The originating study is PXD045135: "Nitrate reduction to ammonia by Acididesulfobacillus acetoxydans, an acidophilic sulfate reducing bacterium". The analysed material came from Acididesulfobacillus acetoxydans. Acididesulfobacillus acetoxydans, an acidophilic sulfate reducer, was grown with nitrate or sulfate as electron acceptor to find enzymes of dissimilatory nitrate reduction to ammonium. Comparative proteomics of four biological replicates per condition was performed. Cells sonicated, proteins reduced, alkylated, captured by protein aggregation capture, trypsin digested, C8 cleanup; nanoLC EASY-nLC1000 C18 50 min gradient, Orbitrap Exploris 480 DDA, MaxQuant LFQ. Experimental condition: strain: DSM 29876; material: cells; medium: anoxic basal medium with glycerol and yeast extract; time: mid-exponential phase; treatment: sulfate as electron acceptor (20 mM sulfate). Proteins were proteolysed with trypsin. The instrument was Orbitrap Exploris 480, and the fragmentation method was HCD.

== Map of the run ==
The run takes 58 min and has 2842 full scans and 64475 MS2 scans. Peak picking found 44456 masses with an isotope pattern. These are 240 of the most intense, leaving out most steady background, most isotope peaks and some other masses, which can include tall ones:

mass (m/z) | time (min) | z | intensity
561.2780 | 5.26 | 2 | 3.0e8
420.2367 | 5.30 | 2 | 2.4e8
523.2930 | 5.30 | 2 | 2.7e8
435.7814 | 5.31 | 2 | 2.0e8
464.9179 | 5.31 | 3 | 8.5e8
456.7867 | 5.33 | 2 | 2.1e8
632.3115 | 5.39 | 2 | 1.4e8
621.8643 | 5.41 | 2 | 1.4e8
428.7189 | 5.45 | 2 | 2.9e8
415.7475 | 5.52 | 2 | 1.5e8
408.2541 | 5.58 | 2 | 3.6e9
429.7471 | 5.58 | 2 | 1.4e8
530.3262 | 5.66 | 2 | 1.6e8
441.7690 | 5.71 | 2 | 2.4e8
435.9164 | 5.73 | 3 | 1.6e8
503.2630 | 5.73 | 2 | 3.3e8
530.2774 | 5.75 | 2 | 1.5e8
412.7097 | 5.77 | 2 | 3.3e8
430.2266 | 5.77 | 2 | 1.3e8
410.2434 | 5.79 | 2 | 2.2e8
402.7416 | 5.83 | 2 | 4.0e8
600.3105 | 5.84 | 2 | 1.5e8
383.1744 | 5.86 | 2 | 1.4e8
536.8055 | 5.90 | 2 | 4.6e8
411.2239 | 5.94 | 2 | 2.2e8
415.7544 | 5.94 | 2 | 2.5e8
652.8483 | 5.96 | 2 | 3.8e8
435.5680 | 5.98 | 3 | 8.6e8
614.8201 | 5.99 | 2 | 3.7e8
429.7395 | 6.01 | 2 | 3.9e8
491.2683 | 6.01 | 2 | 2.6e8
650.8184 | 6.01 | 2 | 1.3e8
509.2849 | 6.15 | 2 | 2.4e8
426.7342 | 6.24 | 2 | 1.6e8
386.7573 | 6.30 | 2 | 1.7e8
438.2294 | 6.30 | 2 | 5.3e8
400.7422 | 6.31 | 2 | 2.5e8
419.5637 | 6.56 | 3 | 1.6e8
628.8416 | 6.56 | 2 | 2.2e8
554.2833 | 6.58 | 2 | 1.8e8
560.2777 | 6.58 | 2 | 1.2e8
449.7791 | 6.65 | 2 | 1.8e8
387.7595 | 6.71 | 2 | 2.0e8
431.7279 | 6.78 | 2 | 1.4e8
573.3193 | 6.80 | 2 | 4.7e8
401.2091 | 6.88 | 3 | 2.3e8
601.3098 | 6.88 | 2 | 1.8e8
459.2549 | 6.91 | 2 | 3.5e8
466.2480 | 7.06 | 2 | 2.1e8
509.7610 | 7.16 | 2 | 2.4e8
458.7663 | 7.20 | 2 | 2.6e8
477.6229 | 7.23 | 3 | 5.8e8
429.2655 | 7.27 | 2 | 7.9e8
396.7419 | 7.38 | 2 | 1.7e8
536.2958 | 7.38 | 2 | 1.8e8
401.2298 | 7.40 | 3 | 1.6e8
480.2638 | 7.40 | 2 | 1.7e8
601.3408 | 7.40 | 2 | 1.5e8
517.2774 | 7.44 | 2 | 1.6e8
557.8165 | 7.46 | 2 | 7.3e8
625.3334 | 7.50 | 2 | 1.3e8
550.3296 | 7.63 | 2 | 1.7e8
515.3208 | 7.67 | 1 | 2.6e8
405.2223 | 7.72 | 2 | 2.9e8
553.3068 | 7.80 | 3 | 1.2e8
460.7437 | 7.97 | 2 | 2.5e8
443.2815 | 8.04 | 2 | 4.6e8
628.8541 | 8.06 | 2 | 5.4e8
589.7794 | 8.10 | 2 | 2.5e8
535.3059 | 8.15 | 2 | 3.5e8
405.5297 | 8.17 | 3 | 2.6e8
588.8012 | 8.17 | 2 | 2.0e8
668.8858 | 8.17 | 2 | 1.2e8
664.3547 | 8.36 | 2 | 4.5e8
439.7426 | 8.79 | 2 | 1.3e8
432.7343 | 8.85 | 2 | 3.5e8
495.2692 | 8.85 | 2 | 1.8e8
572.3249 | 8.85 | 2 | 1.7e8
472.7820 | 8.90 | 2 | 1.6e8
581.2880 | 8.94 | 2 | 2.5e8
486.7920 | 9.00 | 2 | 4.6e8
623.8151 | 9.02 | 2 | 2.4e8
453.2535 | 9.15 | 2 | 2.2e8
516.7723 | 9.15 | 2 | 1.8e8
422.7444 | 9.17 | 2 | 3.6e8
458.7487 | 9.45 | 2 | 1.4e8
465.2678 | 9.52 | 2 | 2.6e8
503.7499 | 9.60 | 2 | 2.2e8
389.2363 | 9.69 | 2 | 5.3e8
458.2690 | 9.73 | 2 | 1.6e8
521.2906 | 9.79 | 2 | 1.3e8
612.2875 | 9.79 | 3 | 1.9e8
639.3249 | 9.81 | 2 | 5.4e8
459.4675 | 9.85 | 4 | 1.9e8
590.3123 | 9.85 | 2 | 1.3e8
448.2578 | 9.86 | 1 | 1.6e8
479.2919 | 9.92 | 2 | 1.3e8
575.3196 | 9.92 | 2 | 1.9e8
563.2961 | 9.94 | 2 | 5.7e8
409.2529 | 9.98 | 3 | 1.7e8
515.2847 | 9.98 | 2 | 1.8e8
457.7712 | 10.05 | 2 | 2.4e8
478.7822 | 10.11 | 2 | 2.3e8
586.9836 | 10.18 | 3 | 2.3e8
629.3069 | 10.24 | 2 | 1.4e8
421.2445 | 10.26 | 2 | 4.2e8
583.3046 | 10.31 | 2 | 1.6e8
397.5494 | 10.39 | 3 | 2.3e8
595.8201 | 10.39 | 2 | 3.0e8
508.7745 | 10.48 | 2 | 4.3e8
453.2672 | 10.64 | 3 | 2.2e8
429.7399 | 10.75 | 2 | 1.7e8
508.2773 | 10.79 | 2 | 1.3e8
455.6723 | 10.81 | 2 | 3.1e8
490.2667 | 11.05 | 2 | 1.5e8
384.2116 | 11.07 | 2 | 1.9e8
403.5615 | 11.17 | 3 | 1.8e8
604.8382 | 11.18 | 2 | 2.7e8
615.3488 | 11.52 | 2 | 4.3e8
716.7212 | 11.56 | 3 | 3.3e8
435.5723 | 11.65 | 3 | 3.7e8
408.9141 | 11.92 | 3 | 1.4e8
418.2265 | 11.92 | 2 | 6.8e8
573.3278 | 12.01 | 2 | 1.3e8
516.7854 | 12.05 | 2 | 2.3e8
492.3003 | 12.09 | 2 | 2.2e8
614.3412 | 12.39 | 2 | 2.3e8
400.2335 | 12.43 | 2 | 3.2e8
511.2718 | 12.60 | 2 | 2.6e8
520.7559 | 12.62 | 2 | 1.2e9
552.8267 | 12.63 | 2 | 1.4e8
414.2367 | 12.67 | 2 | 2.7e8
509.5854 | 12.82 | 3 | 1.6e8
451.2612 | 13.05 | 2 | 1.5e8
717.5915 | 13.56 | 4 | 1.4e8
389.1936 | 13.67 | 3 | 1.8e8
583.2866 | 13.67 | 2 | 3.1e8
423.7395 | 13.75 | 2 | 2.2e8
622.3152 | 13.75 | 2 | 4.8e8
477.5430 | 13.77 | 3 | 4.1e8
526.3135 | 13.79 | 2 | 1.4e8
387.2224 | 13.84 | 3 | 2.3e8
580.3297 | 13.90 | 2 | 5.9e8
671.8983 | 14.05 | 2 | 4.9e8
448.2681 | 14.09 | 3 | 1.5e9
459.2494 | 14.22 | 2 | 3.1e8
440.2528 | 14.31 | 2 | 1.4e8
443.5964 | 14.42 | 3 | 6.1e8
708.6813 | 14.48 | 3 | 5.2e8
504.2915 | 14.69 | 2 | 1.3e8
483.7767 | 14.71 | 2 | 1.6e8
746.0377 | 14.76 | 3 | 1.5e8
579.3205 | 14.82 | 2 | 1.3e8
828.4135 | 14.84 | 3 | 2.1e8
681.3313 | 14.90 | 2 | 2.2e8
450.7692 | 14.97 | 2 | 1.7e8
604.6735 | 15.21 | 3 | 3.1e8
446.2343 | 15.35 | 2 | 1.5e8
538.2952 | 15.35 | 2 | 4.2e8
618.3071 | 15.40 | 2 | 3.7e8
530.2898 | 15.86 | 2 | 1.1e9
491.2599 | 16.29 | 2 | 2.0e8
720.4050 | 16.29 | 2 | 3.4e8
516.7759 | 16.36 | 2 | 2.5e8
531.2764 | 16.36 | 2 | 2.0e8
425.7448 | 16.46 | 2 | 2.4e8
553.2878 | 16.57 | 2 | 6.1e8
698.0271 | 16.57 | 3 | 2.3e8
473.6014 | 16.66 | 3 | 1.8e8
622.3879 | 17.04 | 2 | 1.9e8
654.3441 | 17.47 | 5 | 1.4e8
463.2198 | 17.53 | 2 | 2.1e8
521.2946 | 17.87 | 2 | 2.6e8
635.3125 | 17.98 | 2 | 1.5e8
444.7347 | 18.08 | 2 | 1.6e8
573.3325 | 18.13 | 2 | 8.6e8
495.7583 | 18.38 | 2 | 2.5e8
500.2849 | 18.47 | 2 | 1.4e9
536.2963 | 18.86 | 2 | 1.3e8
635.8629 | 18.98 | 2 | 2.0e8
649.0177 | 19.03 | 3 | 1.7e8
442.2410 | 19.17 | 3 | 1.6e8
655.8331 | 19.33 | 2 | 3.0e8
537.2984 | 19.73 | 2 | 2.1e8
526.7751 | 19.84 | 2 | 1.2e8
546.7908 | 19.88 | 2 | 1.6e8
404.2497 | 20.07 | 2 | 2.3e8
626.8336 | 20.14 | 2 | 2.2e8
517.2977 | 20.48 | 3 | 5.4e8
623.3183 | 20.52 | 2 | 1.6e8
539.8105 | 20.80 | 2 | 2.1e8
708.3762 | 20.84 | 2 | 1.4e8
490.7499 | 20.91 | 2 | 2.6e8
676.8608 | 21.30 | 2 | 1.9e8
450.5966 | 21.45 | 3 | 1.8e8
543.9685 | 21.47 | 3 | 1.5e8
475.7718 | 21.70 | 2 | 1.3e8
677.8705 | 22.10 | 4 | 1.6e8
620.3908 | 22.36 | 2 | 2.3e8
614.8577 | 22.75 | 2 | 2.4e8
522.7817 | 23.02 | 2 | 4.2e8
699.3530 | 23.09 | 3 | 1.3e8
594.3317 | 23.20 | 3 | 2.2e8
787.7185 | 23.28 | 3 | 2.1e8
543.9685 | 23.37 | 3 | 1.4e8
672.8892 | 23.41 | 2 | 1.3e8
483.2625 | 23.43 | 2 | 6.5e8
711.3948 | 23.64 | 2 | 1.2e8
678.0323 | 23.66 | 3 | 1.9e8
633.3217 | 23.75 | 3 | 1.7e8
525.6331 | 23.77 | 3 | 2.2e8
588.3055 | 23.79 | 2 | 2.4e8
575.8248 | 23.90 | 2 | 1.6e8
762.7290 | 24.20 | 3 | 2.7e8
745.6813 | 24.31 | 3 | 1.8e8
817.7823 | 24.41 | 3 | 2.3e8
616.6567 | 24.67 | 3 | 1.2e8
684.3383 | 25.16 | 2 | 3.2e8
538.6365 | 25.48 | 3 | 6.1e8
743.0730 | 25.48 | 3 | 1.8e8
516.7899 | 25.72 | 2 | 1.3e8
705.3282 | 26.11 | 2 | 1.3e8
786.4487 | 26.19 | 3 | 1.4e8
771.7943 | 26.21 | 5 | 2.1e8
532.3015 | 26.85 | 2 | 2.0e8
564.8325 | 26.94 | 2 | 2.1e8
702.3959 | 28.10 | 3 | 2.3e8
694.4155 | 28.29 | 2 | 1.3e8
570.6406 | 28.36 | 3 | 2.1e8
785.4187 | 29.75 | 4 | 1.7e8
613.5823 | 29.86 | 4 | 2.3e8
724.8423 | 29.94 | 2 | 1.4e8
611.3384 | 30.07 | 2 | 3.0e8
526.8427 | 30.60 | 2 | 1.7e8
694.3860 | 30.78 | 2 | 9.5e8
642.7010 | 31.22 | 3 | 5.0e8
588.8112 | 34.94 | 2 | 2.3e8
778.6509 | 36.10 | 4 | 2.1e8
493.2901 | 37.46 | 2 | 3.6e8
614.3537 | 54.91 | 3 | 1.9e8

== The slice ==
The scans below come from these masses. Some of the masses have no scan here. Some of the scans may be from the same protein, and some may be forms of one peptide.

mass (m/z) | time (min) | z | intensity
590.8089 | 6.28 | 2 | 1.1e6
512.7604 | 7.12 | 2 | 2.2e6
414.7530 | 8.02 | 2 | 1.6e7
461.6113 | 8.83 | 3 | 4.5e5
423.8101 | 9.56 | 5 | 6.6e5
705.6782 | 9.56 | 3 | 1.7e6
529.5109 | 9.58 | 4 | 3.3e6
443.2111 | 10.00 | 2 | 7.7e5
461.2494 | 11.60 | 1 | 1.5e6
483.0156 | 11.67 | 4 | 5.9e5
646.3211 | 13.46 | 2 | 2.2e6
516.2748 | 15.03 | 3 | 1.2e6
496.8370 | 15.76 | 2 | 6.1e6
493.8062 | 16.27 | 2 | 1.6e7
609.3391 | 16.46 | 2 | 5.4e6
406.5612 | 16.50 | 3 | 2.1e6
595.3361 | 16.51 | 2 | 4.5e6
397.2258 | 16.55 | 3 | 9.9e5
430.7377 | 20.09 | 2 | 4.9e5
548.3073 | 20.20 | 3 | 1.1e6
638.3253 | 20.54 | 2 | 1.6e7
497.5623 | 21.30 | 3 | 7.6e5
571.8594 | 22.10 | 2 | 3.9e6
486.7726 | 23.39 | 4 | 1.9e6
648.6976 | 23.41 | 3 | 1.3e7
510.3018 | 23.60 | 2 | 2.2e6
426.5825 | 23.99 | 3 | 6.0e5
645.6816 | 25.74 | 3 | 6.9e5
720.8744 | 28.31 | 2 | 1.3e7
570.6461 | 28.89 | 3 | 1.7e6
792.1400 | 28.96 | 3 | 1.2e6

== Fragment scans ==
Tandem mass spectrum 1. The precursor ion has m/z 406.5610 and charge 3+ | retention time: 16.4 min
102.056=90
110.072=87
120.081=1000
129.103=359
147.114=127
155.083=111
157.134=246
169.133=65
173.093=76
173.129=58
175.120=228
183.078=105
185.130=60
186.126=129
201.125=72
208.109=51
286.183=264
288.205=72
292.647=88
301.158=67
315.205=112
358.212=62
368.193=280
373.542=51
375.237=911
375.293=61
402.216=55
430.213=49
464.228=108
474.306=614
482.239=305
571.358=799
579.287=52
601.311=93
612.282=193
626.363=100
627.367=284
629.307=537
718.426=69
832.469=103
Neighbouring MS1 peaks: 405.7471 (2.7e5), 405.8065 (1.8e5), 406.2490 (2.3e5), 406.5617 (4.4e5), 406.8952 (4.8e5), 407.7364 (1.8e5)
Possible sequences:
- EAGKNFPVSLR | very strong
Protein: NADH oxidase (DEACI_0915, A0A8S0VW01)
Fragment assignments: 102.056 = a1, 120.081 = immonium F, 173.093 = a2, 173.129 = int SL-CO, 175.120 = y1, 183.078 = b2-H2O, 186.126 = int GK, 201.125 = int SL, 286.183 = y5 2+, 288.205 = y2, 358.212 = y3-NH3, 368.193 = b4-H2O, 375.237 = y3, 474.306 = y4, 482.239 = b5-H2O, 571.358 = y5, 629.307 = b6-H2O, 718.426 = y6, 832.469 = y7

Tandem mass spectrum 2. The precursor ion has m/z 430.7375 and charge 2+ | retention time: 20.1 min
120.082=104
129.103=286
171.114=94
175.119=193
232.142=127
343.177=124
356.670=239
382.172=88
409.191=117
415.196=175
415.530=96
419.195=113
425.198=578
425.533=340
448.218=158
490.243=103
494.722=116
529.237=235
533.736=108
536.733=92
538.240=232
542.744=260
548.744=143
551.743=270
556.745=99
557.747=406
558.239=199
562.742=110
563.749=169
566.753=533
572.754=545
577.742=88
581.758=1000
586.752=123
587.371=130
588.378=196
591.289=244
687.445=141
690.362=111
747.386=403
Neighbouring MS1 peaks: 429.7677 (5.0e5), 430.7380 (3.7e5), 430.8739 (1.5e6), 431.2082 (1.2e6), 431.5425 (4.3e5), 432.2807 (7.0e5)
Possible sequences:
- LGVTWER | strong
Protein: 3-phosphoshikimate 1-carboxyvinyltransferase (aroA, A0A8S0W8S4)
Fragment assignments: 171.114 = b2, 175.119 = y1, 490.243 = y3, 591.289 = y4, 690.362 = y5, 747.386 = y6

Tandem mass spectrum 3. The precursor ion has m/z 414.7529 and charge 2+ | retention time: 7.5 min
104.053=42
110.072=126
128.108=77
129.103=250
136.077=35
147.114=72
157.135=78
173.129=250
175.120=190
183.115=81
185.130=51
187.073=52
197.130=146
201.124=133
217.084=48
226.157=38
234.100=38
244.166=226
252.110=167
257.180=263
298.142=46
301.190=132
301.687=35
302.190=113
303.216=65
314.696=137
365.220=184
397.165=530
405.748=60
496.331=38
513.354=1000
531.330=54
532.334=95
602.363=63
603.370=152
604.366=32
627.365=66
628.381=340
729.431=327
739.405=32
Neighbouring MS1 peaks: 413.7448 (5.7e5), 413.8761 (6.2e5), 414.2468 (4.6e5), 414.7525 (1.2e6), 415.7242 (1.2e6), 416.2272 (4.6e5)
Possible sequences:
- VTDPLKR | very strong
Protein: 3-phosphoshikimate 1-carboxyvinyltransferase (aroA, A0A8S0W8S4)
Fragment assignments: 173.129 = a2, 175.120 = y1, 183.115 = b2-H2O, 201.124 = b2, 217.084 = int TD, 257.180 = y4 2+, 298.142 = b3-H2O, 303.216 = y2, 314.696 = y5 2+, 365.220 = y6 2+, 405.748 = precursor-H2O 2+, 496.331 = y4-NH3, 513.354 = y4, 628.381 = y5, 729.431 = y6

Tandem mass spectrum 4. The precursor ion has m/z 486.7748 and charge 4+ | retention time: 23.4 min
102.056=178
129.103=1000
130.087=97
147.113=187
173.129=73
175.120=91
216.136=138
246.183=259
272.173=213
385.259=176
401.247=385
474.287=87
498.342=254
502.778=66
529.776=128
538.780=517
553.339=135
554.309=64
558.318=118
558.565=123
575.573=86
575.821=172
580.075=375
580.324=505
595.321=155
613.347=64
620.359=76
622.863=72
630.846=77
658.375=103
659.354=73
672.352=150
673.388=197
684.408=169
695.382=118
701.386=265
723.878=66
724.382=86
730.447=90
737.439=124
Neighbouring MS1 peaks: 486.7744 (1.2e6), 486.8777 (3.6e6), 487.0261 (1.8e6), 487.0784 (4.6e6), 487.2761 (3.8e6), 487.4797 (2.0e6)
Possible sequences:
- VRPADLHGTEIAGEIIPR | strong
Protein: 3-phosphoshikimate 1-carboxyvinyltransferase (aroA, A0A8S0W8S4)
Fragment assignments: 102.056 = immonium E, 175.120 = y1, 272.173 = y2, 385.259 = y3, 498.342 = y4, 529.776 = b10-H2O 2+, 538.780 = b10 2+, 595.321 = b11 2+, 630.846 = b12 2+, 659.354 = b13 2+, 684.408 = y6, 723.878 = b14 2+, 724.382 = b14 2+ iso1, 737.439 = y7-H2O

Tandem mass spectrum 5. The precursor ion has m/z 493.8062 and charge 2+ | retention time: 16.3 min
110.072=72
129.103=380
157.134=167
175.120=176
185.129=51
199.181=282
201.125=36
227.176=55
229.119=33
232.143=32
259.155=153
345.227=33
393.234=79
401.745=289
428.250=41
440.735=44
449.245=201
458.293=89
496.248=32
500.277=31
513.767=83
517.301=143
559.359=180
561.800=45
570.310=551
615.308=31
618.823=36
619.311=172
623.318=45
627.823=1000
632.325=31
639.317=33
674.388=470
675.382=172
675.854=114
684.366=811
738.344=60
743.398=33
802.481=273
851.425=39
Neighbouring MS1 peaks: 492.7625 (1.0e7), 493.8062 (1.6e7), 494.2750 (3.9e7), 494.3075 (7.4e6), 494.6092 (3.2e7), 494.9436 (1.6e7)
Possible sequences:
- ALKDTLLGR | very strong
Protein: Glutamine--fructose-6-phosphate aminotransferase [isomerizing] (glmS, A0A8S0VW29)
Fragment assignments: 157.134 = a2, 175.120 = y1, 185.129 = b2, 232.143 = y2, 345.227 = y3, 393.234 = y7-NH3 2+, 401.745 = y7 2+, 428.250 = b4, 559.359 = y5, 674.388 = y6, 802.481 = y7

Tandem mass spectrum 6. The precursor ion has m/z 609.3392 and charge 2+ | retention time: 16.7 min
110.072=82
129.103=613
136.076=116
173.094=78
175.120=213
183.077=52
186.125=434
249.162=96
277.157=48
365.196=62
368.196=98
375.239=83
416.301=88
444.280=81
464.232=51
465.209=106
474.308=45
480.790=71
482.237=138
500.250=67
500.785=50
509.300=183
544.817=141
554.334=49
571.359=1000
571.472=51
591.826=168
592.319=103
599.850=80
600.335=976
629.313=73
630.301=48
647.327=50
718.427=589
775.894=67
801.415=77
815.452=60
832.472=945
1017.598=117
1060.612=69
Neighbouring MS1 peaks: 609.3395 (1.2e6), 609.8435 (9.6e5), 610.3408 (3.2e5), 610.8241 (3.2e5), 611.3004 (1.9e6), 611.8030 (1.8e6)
Same neutral mass as scan 1, at another charge and at about the same time. Shared peaks include that scan's y1, y3, y4, y5, y6 and y7.
Possible sequences:
- EAGKNFPVSLR | very strong
Protein: NADH oxidase (DEACI_0915, A0A8S0VW01)
Fragment assignments: 173.094 = a2, 175.120 = y1, 183.077 = b2-H2O, 186.125 = int GK, 368.196 = b4-H2O, 375.239 = y3, 474.308 = y4, 480.790 = y8 2+, 482.237 = b5-H2O, 500.250 = b5, 500.785 = y9-NH3 2+, 509.300 = y9 2+, 544.817 = y10 2+, 554.334 = y5-NH3, 571.359 = y5, 600.335 = precursor-H2O 2+, 629.313 = b6-H2O, 630.301 = b6-NH3, 647.327 = b6, 718.427 = y6, 815.452 = y7-NH3, 832.472 = y7, 1017.598 = y9

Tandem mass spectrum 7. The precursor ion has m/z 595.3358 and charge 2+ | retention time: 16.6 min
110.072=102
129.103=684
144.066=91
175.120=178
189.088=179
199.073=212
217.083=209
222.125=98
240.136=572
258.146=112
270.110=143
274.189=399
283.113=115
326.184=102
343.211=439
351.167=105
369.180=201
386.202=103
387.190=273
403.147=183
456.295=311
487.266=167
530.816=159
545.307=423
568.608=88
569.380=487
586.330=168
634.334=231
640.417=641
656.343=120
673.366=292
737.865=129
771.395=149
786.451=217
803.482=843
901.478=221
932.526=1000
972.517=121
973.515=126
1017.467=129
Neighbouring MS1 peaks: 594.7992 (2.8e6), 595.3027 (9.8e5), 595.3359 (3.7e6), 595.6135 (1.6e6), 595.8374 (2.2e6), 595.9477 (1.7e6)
Possible sequences:
- EKEYALLPAR | very strong
Protein: NADH oxidase (DEACI_0915, A0A8S0VW01)
Fragment assignments: 175.120 = y1, 240.136 = b2-H2O, 258.146 = b2, 326.184 = y3-NH3, 343.211 = y3, 369.180 = b3-H2O, 387.190 = b3, 456.295 = y4, 530.816 = y9 2+, 569.380 = y5, 586.330 = precursor-H2O 2+, 640.417 = y6, 786.451 = y7-NH3, 803.482 = y7, 932.526 = y8
Looks chimeric with: DTADLQGVDVR, 2+, precursor 594.80. Ions: 217.083 = b2, 274.189 = y2, 403.147 = b4, 545.307 = y5, 673.366 = y6, 901.478 = y8, 972.517 = y9

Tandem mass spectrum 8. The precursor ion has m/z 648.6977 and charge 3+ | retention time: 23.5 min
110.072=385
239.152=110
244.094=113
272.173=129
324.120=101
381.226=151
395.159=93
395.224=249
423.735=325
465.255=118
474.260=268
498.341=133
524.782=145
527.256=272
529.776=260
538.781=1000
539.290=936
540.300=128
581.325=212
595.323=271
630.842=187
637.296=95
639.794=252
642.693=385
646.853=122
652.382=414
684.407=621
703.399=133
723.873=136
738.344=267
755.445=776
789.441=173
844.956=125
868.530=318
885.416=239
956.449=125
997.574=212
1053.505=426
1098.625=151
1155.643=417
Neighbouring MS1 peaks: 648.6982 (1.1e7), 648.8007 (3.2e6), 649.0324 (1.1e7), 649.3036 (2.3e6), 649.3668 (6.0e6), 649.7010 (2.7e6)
The same neutral mass as scan 4, in a different charge state and at about the same time. Recurring here: that scan's b10 2+, b11 2+, b12 2+, b14 2+, y2, y4 and y6.
Possible sequences:
- VRPADLHGTEIAGEIIPR | very strong
Protein: 3-phosphoshikimate 1-carboxyvinyltransferase (aroA, A0A8S0W8S4)
Fragment assignments: 110.072 = immonium H, 239.152 = b2-NH3, 272.173 = y2, 395.224 = b7 2+, 423.735 = b8 2+, 465.255 = b9-H2O 2+, 474.260 = b9 2+, 498.341 = y4, 529.776 = b10-H2O 2+, 538.781 = b10 2+, 595.323 = b11 2+, 630.842 = b12 2+, 642.693 = precursor-H2O 3+, 646.853 = y12 2+, 652.382 = b6, 684.407 = y6, 703.399 = y13 2+, 723.873 = b14 2+, 755.445 = y7, 789.441 = b7, 844.956 = y16 2+, 868.530 = y8, 997.574 = y9, 1098.625 = y10, 1155.643 = y11
Looks chimeric with: QDPAFTEEFGR, 2+, precursor 648.80. Ions: 244.094 = b2, 637.296 = y5, 738.344 = y6, 885.416 = y7, 956.449 = y8, 1053.505 = y9

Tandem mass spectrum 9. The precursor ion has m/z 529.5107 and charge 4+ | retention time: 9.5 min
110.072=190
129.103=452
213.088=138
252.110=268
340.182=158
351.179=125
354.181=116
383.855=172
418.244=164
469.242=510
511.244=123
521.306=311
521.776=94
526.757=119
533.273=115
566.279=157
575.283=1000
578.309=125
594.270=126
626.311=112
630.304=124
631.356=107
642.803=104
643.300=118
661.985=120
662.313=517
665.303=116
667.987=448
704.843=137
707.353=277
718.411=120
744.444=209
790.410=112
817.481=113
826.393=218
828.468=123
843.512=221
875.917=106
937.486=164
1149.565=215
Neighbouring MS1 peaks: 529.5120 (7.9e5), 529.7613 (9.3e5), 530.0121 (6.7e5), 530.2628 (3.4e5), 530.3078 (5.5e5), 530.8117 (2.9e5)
Possible sequences:
- LGGHVNEASTPDFKEDDRK | very strong
Protein: NADH oxidase (DEACI_0915, A0A8S0VW01)
Fragment assignments: 110.072 = immonium H, 129.103 = y1-H2O, 213.088 = int PD, 252.110 = int GGH, 351.179 = int HVN, 354.181 = b7 2+, 383.855 = y9 3+, 418.244 = y3, 469.242 = y7 2+, 526.757 = y8 2+, 533.273 = y4, 566.279 = y9-H2O 2+, 575.283 = y9 2+, 578.309 = b6, 662.313 = y5, 667.987 = y18 3+, 704.843 = y12 2+, 707.353 = b7, 790.410 = y6, 826.393 = y14 2+, 875.917 = y15 2+, 937.486 = y7, 1149.565 = y9

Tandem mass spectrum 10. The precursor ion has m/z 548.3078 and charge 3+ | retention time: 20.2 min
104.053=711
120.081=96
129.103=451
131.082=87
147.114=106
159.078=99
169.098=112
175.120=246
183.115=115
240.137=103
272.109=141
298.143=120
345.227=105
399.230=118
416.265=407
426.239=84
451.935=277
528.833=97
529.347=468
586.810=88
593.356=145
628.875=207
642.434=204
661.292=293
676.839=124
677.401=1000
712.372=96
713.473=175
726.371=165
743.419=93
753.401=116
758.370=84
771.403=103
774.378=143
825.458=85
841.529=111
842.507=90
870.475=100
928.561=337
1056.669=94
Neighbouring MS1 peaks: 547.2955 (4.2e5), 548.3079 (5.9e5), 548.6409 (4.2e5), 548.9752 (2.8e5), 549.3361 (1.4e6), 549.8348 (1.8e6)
Possible sequences:
- GTMPAEKSQALIAAVR | very strong
Protein: Glutamine--fructose-6-phosphate aminotransferase [isomerizing] (glmS, A0A8S0VW29)
Fragment assignments: 104.053 = immonium M, 131.082 = a2, 159.078 = b2, 169.098 = int PA, 175.120 = y1, 272.109 = b3-H2O, 298.143 = int PAE, 345.227 = y3, 416.265 = y4, 426.239 = int PAEK, 451.935 = y13 3+, 528.833 = y10 2+, 529.347 = y5, 593.356 = y11 2+, 628.875 = y12 2+, 642.434 = y6, 677.401 = y13 2+, 713.473 = y7, 841.529 = y8, 928.561 = y9, 1056.669 = y10

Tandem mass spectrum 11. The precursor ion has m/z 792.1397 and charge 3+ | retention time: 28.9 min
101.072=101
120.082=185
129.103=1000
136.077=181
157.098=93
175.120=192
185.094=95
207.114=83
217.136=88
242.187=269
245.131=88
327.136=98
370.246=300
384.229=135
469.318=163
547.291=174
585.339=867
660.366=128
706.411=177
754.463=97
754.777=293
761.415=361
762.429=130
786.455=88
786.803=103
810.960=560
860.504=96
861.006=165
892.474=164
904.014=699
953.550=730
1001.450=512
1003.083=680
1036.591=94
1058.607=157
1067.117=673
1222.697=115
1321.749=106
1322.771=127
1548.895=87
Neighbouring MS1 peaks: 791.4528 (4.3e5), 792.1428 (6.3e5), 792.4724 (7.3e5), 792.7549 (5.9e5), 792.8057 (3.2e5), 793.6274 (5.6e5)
Possible sequences:
- LKQVVSVPVIVAGRLDDPELAR | strong
Protein: NADH oxidase (DEACI_0915, A0A8S0VW01)
Fragment assignments: 101.072 = immonium Q, 175.120 = y1, 242.187 = b2, 370.246 = b3, 469.318 = b4, 585.339 = y5, 762.429 = y14 2+, 786.455 = precursor-NH3 3+, 810.960 = y15 2+, 860.504 = y16 2+, 861.006 = y16 2+ iso1, 904.014 = y17 2+, 953.550 = y18 2+, 1003.083 = y19 2+, 1058.607 = y20-NH3 2+, 1067.117 = y20 2+

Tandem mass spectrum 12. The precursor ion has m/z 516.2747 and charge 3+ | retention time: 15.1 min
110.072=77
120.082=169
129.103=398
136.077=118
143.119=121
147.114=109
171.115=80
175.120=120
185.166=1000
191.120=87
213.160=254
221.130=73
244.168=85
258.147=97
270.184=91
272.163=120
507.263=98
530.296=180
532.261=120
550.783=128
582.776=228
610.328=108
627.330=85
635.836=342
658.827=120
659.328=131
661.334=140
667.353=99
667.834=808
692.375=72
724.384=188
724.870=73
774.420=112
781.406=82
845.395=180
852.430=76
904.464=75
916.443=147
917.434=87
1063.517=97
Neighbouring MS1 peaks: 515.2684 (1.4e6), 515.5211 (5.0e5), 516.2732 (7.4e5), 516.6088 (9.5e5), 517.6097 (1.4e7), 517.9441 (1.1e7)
Possible sequences:
- VIGLTFAGNKDM[+15.9949]HK | very strong
Protein: Glutamine--fructose-6-phosphate aminotransferase [isomerizing] (glmS, A0A8S0VW29)
Fragment assignments: 110.072 = immonium H, 120.082 = immonium F, 129.103 = y1-H2O, 143.119 = int IG-CO, 147.114 = y1, 171.115 = int IG, 185.166 = a2, 213.160 = b2, 270.184 = b3, 272.163 = int GLT, 532.261 = y9 2+, 550.783 = y10-CH4SO 2+, 582.776 = y10 2+, 635.836 = y12-CH4SO 2+, 658.827 = y12-H2O 2+, 659.328 = y12-NH3 2+, 667.834 = y12 2+, 692.375 = y13-CH4SO 2+, 724.384 = y13 2+, 781.406 = y7-CH4SO, 845.395 = y7, 916.443 = y8, 1063.517 = y9

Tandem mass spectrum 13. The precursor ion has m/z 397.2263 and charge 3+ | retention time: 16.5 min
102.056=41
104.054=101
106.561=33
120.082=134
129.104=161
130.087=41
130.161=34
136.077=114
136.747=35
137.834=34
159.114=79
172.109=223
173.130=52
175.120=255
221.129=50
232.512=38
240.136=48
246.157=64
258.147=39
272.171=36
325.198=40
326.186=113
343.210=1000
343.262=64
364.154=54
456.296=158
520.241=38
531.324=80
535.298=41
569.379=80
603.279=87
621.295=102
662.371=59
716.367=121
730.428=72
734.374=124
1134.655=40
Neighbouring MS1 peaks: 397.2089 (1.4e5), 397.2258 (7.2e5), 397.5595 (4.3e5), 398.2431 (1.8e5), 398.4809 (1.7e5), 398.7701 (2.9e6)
The same neutral mass as scan 7, in a different charge state and at about the same time. Recurring here: scan 7's b2, y1, y3, y4 and y5.
Possible sequences:
- EKEYALLPAR | very strong
Protein: NADH oxidase (DEACI_0915, A0A8S0VW01)
Fragment assignments: 102.056 = a1, 136.077 = immonium Y, 172.109 = y3 2+, 175.120 = y1, 240.136 = b2-H2O, 246.157 = y2, 258.147 = b2, 325.198 = y3-H2O, 326.186 = y3-NH3, 343.210 = y3, 364.154 = int EYA, 456.296 = y4, 569.379 = y5, 603.279 = b5-H2O, 621.295 = b5, 716.367 = b6-H2O, 734.374 = b6

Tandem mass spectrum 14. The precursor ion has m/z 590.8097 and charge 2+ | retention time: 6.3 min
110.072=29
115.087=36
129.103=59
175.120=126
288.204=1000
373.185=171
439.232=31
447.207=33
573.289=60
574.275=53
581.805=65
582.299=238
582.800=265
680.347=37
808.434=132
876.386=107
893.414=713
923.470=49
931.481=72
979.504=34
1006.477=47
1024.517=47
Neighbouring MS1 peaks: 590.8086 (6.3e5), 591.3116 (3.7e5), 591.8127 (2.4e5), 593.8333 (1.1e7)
Possible sequences:
- RTDKYGGDLR | very strong
Protein: NADH oxidase (DEACI_0915, A0A8S0VW01)
Fragment assignments: 175.120 = y1, 288.204 = y2, 373.185 = b3, 447.207 = b8 2+, 581.805 = precursor-H2O 2+, 582.299 = precursor-NH3 2+, 582.800 = precursor-NH3 2+ iso1, 680.347 = y6, 808.434 = y7, 876.386 = b8-NH3, 893.414 = b8, 923.470 = y8, 1006.477 = b9, 1024.517 = y9

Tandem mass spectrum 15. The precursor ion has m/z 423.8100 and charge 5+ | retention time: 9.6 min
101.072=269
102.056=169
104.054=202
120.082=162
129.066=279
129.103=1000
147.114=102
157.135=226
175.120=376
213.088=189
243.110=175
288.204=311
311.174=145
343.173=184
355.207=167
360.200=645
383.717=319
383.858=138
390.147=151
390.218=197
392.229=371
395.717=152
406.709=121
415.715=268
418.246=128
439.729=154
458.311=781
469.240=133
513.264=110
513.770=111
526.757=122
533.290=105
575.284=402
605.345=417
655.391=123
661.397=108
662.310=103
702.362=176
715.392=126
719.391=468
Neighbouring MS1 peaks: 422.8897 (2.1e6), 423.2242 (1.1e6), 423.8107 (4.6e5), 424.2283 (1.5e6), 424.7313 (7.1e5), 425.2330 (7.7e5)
Same neutral mass as scan 9, at another charge and at about the same time. Recurring here: scan 9's y3, y5, y7 2+, y8 2+, y9 2+ and y9 3+.
Possible sequences:
- LGGHVNEASTPDFKEDDRK | strong
Protein: NADH oxidase (DEACI_0915, A0A8S0VW01)
Fragment assignments: 102.056 = immonium E, 120.082 = immonium F, 129.103 = y1-H2O, 147.114 = y1, 383.858 = y9 3+, 418.246 = y3, 469.240 = y7 2+, 526.757 = y8 2+, 575.284 = y9 2+, 662.310 = y5

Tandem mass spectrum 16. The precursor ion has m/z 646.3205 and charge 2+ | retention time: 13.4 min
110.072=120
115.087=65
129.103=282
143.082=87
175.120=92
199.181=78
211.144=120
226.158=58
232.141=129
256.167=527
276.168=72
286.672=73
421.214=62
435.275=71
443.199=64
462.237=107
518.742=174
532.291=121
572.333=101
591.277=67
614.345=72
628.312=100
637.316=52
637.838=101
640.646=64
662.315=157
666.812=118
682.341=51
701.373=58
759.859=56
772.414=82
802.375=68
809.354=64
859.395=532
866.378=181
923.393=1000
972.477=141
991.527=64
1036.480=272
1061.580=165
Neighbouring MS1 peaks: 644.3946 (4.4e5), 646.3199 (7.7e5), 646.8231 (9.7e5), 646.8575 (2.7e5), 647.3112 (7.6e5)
Possible sequences:
- AALLGGM[+15.9949]AEGETR | very strong
Protein: 3-phosphoshikimate 1-carboxyvinyltransferase (aroA, A0A8S0W8S4)
Fragment assignments: 115.087 = a2, 143.082 = b2, 175.120 = y1, 256.167 = b3, 276.168 = y2, 462.237 = y4, 518.742 = y10 2+, 591.277 = y5, 637.316 = precursor-H2O 2+, 662.315 = y6, 701.373 = b8, 802.375 = y8-CH4SO, 809.354 = y7, 859.395 = y9-CH4SO, 866.378 = y8, 923.393 = y9, 972.477 = y10-CH4SO, 1036.480 = y10

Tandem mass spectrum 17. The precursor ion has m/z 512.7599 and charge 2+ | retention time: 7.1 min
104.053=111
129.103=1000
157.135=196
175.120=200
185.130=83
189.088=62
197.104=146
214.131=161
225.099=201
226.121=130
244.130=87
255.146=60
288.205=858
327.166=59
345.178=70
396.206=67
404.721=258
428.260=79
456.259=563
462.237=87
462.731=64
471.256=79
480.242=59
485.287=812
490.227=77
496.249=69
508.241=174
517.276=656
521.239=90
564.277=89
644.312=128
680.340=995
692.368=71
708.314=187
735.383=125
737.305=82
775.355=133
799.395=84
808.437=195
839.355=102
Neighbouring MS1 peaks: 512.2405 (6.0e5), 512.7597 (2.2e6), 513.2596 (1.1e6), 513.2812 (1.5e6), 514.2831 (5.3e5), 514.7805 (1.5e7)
Compared with scan 14, the neutral mass is about 156.10 Da lighter. The peaks in common include that scan's y1, y2, y6 and y7.
Possible sequences:
- TDKYGGDLR | very strong
Protein: NADH oxidase (DEACI_0915, A0A8S0VW01)
Fragment assignments: 175.120 = y1, 189.088 = a2, 244.130 = int DK, 288.205 = y2, 327.166 = b3-H2O, 345.178 = b3, 396.206 = y7-NH3 2+, 404.721 = y7 2+, 462.237 = y8 2+, 490.227 = b4-H2O, 508.241 = b4, 517.276 = y5, 680.340 = y6, 808.437 = y7

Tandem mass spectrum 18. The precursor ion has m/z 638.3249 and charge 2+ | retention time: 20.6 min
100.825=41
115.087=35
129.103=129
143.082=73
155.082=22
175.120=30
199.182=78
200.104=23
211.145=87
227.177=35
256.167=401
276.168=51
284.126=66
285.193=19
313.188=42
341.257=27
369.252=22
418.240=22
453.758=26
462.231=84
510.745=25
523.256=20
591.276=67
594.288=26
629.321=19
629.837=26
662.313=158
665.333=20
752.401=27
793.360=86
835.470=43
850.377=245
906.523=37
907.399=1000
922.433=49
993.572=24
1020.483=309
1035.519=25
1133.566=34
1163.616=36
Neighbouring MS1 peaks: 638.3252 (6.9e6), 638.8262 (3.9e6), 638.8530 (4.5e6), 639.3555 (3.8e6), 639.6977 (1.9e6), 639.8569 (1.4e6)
Compared with scan 16, this peptide measures about 15.99 Da lighter. The peaks in common include that scan's b2, b3, y1, y2, y4, y5 and y6. Shifted by that mass, divided by the ion's charge: that scan's y7 to 793.360, y8 to 850.377, y9 to 907.399, y10 to 1020.483, y10 2+ to 510.745.
Possible sequences:
- AALLGGMAEGETR | very strong
Protein: 3-phosphoshikimate 1-carboxyvinyltransferase (aroA, A0A8S0W8S4)
Fragment assignments: 115.087 = a2, 143.082 = b2, 175.120 = y1, 199.182 = int LL-CO, 227.177 = int LL, 256.167 = b3, 276.168 = y2, 341.257 = a4, 369.252 = b4, 462.231 = y4, 510.745 = y10 2+, 591.276 = y5, 594.288 = y12-NH3 2+, 629.321 = precursor-H2O 2+, 662.313 = y6, 793.360 = y7, 850.377 = y8, 907.399 = y9, 1020.483 = y10, 1133.566 = y11

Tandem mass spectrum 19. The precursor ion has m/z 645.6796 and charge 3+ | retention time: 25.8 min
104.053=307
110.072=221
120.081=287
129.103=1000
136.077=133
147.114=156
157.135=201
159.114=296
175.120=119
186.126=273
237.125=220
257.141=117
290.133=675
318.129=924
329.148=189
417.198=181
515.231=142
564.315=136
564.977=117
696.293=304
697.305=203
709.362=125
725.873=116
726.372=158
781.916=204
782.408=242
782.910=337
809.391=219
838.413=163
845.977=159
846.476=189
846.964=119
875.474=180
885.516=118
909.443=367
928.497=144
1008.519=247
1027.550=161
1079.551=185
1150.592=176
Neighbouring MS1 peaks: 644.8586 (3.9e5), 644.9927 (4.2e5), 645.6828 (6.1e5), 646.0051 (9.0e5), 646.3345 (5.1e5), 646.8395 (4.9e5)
Possible sequences:
- SVGKLAALEEKLGDDYAR | strong
Protein: Glutamine--fructose-6-phosphate aminotransferase [isomerizing] (glmS, A0A8S0VW29)
Fragment assignments: 136.077 = immonium Y, 159.114 = a2, 175.120 = y1, 696.293 = y6, 725.873 = y13 2+, 726.372 = y13 2+ iso1, 782.408 = y14 2+, 782.910 = y14 2+ iso1, 809.391 = y7
Looks chimeric with: MNKAELVAAVAEKTDMSK, 3+, precursor 646.00. Ions: 147.114 = y1, 709.362 = y6, 909.443 = y8, 928.497 = b9, 1079.551 = y10, 1150.592 = y11

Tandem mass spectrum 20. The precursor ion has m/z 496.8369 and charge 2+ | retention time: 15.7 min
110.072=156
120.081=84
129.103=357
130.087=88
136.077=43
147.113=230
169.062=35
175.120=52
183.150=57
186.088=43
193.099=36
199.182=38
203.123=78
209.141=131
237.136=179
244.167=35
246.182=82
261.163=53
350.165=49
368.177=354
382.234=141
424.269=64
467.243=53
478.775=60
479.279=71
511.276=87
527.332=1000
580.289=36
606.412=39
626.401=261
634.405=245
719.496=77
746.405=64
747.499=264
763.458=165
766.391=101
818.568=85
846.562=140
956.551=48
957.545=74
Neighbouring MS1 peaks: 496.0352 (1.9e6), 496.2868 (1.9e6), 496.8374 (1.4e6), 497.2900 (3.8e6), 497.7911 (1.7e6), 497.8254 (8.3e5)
Possible sequences:
- RPAVPILVK | very strong
Protein: Glutamine--fructose-6-phosphate aminotransferase [isomerizing] (glmS, A0A8S0VW29)
Fragment assignments: 129.103 = y1-H2O, 130.087 = y1-NH3, 147.113 = y1, 237.136 = b2-NH3, 246.182 = y2, 261.163 = b5 2+, 424.269 = b4, 606.412 = a6, 634.405 = b6, 719.496 = a7, 747.499 = b7, 818.568 = a8, 846.562 = b8
Looks chimeric with: MVHVPVVGR, 2+, precursor 497.29. Ions: 175.120 = y1, 368.177 = b3, 467.243 = b4, 527.332 = y5, 626.401 = y6, 763.458 = y7

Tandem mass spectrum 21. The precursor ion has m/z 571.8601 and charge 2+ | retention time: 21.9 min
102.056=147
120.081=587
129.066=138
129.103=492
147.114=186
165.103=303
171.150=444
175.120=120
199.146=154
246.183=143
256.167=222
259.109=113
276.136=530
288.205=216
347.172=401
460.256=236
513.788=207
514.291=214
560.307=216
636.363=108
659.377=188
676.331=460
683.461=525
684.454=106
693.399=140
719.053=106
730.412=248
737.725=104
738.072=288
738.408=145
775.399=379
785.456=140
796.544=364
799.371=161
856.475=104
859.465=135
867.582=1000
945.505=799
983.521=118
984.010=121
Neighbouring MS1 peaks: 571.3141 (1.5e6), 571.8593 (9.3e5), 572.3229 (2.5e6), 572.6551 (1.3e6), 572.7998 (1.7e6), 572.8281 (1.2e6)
Possible sequences:
- GAFALVVLS[-18.0106]RK | moderate
- FQAILPLRGK | very weak
Protein: Glutamine--fructose-6-phosphate aminotransferase [isomerizing] (glmS, A0A8S0VW29), if the peptide is right
Fragment assignments under the best match: 120.081 = immonium F, 129.066 = b2, 129.103 = y1-H2O, 147.114 = y1, 276.136 = b3, 347.172 = b4, 460.256 = b5, 683.461 = y6, 796.544 = y7, 867.582 = y8

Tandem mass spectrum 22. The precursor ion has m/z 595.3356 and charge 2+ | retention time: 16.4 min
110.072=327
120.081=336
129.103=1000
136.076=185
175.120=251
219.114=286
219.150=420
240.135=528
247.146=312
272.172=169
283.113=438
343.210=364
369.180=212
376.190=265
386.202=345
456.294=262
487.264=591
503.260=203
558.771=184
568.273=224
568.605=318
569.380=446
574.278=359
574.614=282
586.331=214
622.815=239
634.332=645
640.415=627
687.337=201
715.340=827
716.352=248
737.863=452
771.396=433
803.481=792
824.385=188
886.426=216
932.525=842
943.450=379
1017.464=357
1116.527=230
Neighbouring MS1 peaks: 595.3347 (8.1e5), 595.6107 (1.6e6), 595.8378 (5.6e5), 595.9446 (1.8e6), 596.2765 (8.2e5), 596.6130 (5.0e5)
Same precursor as scan 7 and at about the same time. The peaks in common include scan 7's y1, y3, y4, y5, y6, y7 and y8.
Possible sequences:
- EKEYALLPAR | very strong
Protein: NADH oxidase (DEACI_0915, A0A8S0VW01)
Fragment assignments: 136.076 = immonium Y, 175.120 = y1, 240.135 = b2-H2O, 343.210 = y3, 369.180 = b3-H2O, 456.294 = y4, 569.380 = y5, 586.331 = precursor-H2O 2+, 640.415 = y6, 803.481 = y7, 932.525 = y8
Looks chimeric with: M[+15.9949]YTEKVMDHFTNPR, 3+, precursor 595.61. Ions: 272.172 = y2, 487.264 = y4, 634.332 = y5, 771.396 = y6, 886.426 = y7, 1017.464 = y8, 1116.527 = y9

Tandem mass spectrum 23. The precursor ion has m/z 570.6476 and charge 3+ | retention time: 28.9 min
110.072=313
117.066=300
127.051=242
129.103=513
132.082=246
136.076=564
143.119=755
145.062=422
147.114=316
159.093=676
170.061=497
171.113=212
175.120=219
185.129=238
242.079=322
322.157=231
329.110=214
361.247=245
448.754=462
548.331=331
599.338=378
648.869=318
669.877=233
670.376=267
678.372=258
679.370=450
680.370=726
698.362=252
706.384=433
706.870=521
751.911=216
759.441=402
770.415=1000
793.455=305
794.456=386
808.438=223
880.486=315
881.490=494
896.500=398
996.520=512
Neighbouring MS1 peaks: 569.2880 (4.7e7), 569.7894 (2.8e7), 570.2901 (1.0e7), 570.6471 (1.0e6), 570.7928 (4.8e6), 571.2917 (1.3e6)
Possible sequences:
- GLGADVEELPDGLRIR | strong
Protein: 3-phosphoshikimate 1-carboxyvinyltransferase (aroA, A0A8S0W8S4)
Fragment assignments: 143.119 = a2, 171.113 = b2, 175.120 = y1, 599.338 = y10 2+, 648.869 = y11 2+, 706.384 = y12 2+, 770.415 = y14 2+

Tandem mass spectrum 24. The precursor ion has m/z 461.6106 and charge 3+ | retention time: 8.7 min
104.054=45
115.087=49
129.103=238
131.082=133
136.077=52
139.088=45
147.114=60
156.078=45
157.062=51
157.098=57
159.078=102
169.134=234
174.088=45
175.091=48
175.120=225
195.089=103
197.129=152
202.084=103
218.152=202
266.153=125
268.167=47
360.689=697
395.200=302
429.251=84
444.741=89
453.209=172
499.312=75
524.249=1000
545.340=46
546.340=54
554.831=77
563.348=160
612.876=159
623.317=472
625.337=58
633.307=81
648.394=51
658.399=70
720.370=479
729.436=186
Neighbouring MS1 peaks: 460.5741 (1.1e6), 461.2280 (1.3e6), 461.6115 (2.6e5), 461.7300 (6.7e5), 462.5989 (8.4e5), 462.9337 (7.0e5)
Possible sequences:
- SAVQVARLPKDAK | very strong
Protein: Enamine/imine deaminase (DEACI_1655, A0A8S0WFF5)
Fragment assignments: 129.103 = y1-H2O, 131.082 = a2, 147.114 = y1, 159.078 = b2, 218.152 = y2, 499.312 = y9 2+, 554.831 = y10-NH3 2+, 563.348 = y10 2+, 612.876 = y11 2+, 648.394 = y12 2+
Looks chimeric with: GGSPVAYDR, 2+, precursor 461.23. Ions: 175.120 = y1, 202.084 = b3, 453.209 = y3, 524.249 = y4, 623.317 = y5, 720.370 = y6

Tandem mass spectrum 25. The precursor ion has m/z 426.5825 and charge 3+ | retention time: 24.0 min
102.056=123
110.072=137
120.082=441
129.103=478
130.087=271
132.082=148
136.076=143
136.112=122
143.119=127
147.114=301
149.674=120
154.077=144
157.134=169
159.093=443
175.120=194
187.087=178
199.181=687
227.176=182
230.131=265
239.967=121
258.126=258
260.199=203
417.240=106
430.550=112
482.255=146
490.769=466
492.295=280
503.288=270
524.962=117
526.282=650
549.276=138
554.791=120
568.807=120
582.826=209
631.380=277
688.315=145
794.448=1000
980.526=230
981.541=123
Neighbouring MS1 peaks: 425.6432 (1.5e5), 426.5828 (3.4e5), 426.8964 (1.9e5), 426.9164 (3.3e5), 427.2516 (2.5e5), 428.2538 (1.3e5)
Possible sequences:
- LLAWYKNELK | very strong
Protein: NADH oxidase (DEACI_0915, A0A8S0VW01)
Fragment assignments: 102.056 = immonium E, 129.103 = y1-H2O, 130.087 = y1-NH3, 136.076 = immonium Y, 147.114 = y1, 159.093 = immonium W, 199.181 = a2, 227.176 = b2, 230.131 = int AW-CO, 258.126 = int AW, 260.199 = y2, 482.255 = y7-NH3 2+, 490.769 = y7 2+, 503.288 = y4, 526.282 = y8 2+, 582.826 = y9 2+, 631.380 = y5, 794.448 = y6, 980.526 = y7

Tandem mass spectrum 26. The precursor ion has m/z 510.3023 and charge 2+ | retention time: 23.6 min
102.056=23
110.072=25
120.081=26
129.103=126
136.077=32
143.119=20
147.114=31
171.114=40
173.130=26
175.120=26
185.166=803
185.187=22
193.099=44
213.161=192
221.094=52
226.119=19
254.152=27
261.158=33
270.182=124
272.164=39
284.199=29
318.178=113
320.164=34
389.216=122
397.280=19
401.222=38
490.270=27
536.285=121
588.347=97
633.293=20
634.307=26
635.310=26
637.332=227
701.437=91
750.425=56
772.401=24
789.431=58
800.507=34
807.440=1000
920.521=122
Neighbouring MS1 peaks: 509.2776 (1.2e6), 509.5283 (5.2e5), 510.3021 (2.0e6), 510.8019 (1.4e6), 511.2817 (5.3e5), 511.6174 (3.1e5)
Against scan 12, this peptide measures about 527.21 Da lighter. The peaks in common include that scan's b2, b3 and y1. Moved by the same mass: scan 12's y7 to 318.178 (y3 here).
Possible sequences:
- VIGLTFAGNK | very strong
Protein: Glutamine--fructose-6-phosphate aminotransferase [isomerizing] (glmS, A0A8S0VW29)
Fragment assignments: 120.081 = immonium F, 129.103 = y1-H2O, 143.119 = int IG-CO, 147.114 = y1, 171.114 = int IG, 185.166 = a2, 213.161 = b2, 254.152 = int GLT-H2O, 261.158 = y2, 270.182 = b3, 272.164 = int GLT, 284.199 = int IGL, 318.178 = y3, 320.164 = int TFA, 389.216 = y4, 536.285 = y5, 637.332 = y6, 750.425 = y7, 789.431 = y8-H2O, 807.440 = y8, 920.521 = y9

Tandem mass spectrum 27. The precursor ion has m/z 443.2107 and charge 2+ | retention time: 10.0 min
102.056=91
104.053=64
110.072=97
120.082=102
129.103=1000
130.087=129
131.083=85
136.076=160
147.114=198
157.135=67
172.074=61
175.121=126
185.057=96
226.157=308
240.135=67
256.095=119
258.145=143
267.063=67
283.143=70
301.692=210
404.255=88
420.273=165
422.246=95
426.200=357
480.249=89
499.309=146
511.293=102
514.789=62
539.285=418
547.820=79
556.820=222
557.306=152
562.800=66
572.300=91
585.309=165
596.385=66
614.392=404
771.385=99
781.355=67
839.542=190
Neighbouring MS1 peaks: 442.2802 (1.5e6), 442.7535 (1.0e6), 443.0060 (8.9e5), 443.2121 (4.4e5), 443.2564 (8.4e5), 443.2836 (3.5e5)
Possible sequences:
- NGEYFQK | very strong
Protein: Type I phosphodiesterase / nucleotide pyrophosphatase (DEACI_0140, A0A8S0X6W5)
Fragment assignments: 102.056 = immonium E, 120.082 = immonium F, 129.103 = y1-H2O, 130.087 = y1-NH3, 136.076 = immonium Y, 147.114 = y1, 172.074 = b2, 258.145 = y2-NH3, 422.246 = y3, 585.309 = y4

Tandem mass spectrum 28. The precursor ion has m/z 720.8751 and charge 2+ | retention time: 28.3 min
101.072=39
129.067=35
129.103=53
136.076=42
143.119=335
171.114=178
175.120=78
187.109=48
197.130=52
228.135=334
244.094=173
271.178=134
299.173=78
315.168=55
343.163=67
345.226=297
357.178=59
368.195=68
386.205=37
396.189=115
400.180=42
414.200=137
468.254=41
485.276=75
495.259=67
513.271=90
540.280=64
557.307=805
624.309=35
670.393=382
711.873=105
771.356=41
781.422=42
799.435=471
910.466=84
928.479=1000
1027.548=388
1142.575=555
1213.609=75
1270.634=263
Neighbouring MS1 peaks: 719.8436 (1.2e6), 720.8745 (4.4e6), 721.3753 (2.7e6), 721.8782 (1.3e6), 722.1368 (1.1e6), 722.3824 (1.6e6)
Possible sequences:
- GLGADVEELPDGLR | very strong
Protein: 3-phosphoshikimate 1-carboxyvinyltransferase (aroA, A0A8S0W8S4)
Fragment assignments: 101.072 = int GA-CO, 129.067 = int GA, 143.119 = a2, 171.114 = b2, 175.120 = y1, 228.135 = b3, 244.094 = int GAD, 271.178 = y2-NH3, 299.173 = b4, 343.163 = int GADV, 345.226 = y3, 357.178 = int LGAD, 386.205 = a5, 396.189 = b5-H2O, 414.200 = b5, 485.276 = a6, 495.259 = b6-H2O, 513.271 = b6, 540.280 = y5-NH3, 557.307 = y5, 670.393 = y6, 711.873 = precursor-H2O 2+, 771.356 = b8, 781.422 = y7-H2O, 799.435 = y7, 910.466 = y8-H2O, 928.479 = y8, 1027.548 = y9, 1142.575 = y10, 1213.609 = y11, 1270.634 = y12

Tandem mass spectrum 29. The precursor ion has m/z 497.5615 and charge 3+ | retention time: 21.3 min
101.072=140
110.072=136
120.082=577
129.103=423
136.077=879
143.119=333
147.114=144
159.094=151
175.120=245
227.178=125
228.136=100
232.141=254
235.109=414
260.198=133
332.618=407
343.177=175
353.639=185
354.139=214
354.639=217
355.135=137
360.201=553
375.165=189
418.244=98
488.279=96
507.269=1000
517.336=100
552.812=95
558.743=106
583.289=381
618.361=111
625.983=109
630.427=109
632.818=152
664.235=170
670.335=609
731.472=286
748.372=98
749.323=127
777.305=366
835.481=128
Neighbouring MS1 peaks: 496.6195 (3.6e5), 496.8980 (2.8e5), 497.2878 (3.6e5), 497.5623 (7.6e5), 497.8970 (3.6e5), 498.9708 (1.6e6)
Possible sequences: not identified

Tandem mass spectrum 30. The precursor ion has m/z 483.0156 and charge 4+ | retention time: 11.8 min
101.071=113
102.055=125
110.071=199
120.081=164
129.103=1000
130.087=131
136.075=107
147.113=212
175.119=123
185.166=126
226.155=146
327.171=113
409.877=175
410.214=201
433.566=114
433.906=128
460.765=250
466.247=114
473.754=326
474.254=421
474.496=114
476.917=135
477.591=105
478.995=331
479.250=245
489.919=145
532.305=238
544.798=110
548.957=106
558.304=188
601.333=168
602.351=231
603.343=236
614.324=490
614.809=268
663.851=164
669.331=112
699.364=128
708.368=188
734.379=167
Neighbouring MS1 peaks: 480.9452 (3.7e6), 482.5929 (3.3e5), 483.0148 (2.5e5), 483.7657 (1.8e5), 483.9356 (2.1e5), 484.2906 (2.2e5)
Possible sequences:
- GGGLKGYAHRTEVASAQVK | strong
Protein: 3-phosphoshikimate 1-carboxyvinyltransferase (aroA, A0A8S0W8S4)
Fragment assignments: 101.071 = immonium Q, 102.055 = immonium E, 110.071 = immonium H, 129.103 = y1-H2O, 130.087 = y1-NH3, 136.075 = immonium Y, 147.113 = y1, 409.877 = b12 3+, 410.214 = b12 3+ iso1, 466.247 = int AHRT, 532.305 = y5, 544.798 = y10 2+, 548.957 = y15 3+, 603.343 = y6, 614.324 = b12 2+, 663.851 = b13 2+, 699.364 = b14 2+, 734.379 = b15-NH3 2+

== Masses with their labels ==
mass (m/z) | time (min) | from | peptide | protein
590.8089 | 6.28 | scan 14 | RTDKYGGDLR | NADH oxidase (A0A8S0VW01)
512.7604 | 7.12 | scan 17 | TDKYGGDLR | NADH oxidase (A0A8S0VW01)
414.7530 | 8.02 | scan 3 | VTDPLKR | aroA
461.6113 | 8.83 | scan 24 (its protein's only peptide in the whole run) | SAVQVARLPKDAK | Enamine/imine deaminase (A0A8S0WFF5) (rests on one peptide)
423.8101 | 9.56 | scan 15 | LGGHVNEASTPDFKEDDRK | NADH oxidase (A0A8S0VW01)
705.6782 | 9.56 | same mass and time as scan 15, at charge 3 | LGGHVNEASTPDFKEDDRK | NADH oxidase (A0A8S0VW01)
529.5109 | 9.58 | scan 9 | LGGHVNEASTPDFKEDDRK | NADH oxidase (A0A8S0VW01)
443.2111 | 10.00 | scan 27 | NGEYFQK | Type I phosphodiesterase / nucleotide pyrophosphatase (A0A8S0X6W5)
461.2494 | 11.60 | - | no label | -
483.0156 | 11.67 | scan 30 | GGGLKGYAHRTEVASAQVK | aroA
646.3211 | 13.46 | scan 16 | AALLGGM[+15.9949]AEGETR | aroA
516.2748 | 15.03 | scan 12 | VIGLTFAGNKDM[+15.9949]HK | glmS
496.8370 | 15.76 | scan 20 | RPAVPILVK | glmS
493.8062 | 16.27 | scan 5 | ALKDTLLGR | glmS
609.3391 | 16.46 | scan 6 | EAGKNFPVSLR | NADH oxidase (A0A8S0VW01)
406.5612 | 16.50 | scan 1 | EAGKNFPVSLR | NADH oxidase (A0A8S0VW01)
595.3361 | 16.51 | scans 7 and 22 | EKEYALLPAR | NADH oxidase (A0A8S0VW01)
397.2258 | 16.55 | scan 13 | EKEYALLPAR | NADH oxidase (A0A8S0VW01)
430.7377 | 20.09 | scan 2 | LGVTWER | aroA
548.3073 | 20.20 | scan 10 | GTMPAEKSQALIAAVR | glmS
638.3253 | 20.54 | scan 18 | AALLGGMAEGETR | aroA
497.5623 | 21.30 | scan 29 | no label | -
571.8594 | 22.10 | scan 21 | GAFALVVLS[-18.0106]RK (uncertain) | glmS, if the peptide is right
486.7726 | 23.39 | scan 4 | VRPADLHGTEIAGEIIPR | aroA
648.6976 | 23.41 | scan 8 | VRPADLHGTEIAGEIIPR | aroA
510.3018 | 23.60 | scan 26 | VIGLTFAGNK | glmS
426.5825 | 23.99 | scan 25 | LLAWYKNELK | NADH oxidase (A0A8S0VW01)
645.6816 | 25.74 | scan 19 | SVGKLAALEEKLGDDYAR | glmS
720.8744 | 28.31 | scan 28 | GLGADVEELPDGLR | aroA
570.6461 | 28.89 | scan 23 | GLGADVEELPDGLRIR | aroA
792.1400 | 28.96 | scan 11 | LKQVVSVPVIVAGRLDDPELAR | NADH oxidase (A0A8S0VW01)

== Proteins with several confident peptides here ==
- Scans 1, 6, 7, 9, 11, 13, 14, 15, 17, 22 and 25: 7 peptides of NADH oxidase (DEACI_0915, A0A8S0VW01). These scans cover residues 191-200, 216-226, 302-323, 389-398 and 435-463 of its 665 residues.
- Scans 2, 3, 4, 8, 16, 18, 23, 28 and 30: 7 peptides of 3-phosphoshikimate 1-carboxyvinyltransferase (aroA, A0A8S0W8S4). These scans cover residues 28-40, 60-66, 127-133, 153-171, 295-312 and 356-371 of its 429 residues.
- Scans 5, 10, 12, 19, 20 and 26: 6 peptides of Glutamine--fructose-6-phosphate aminotransferase [isomerizing] (glmS, A0A8S0VW29). These scans cover residues 11-19, 48-65, 263-271, 423-438 and 543-556 of its 608 residues. Scan 21 may belong here too.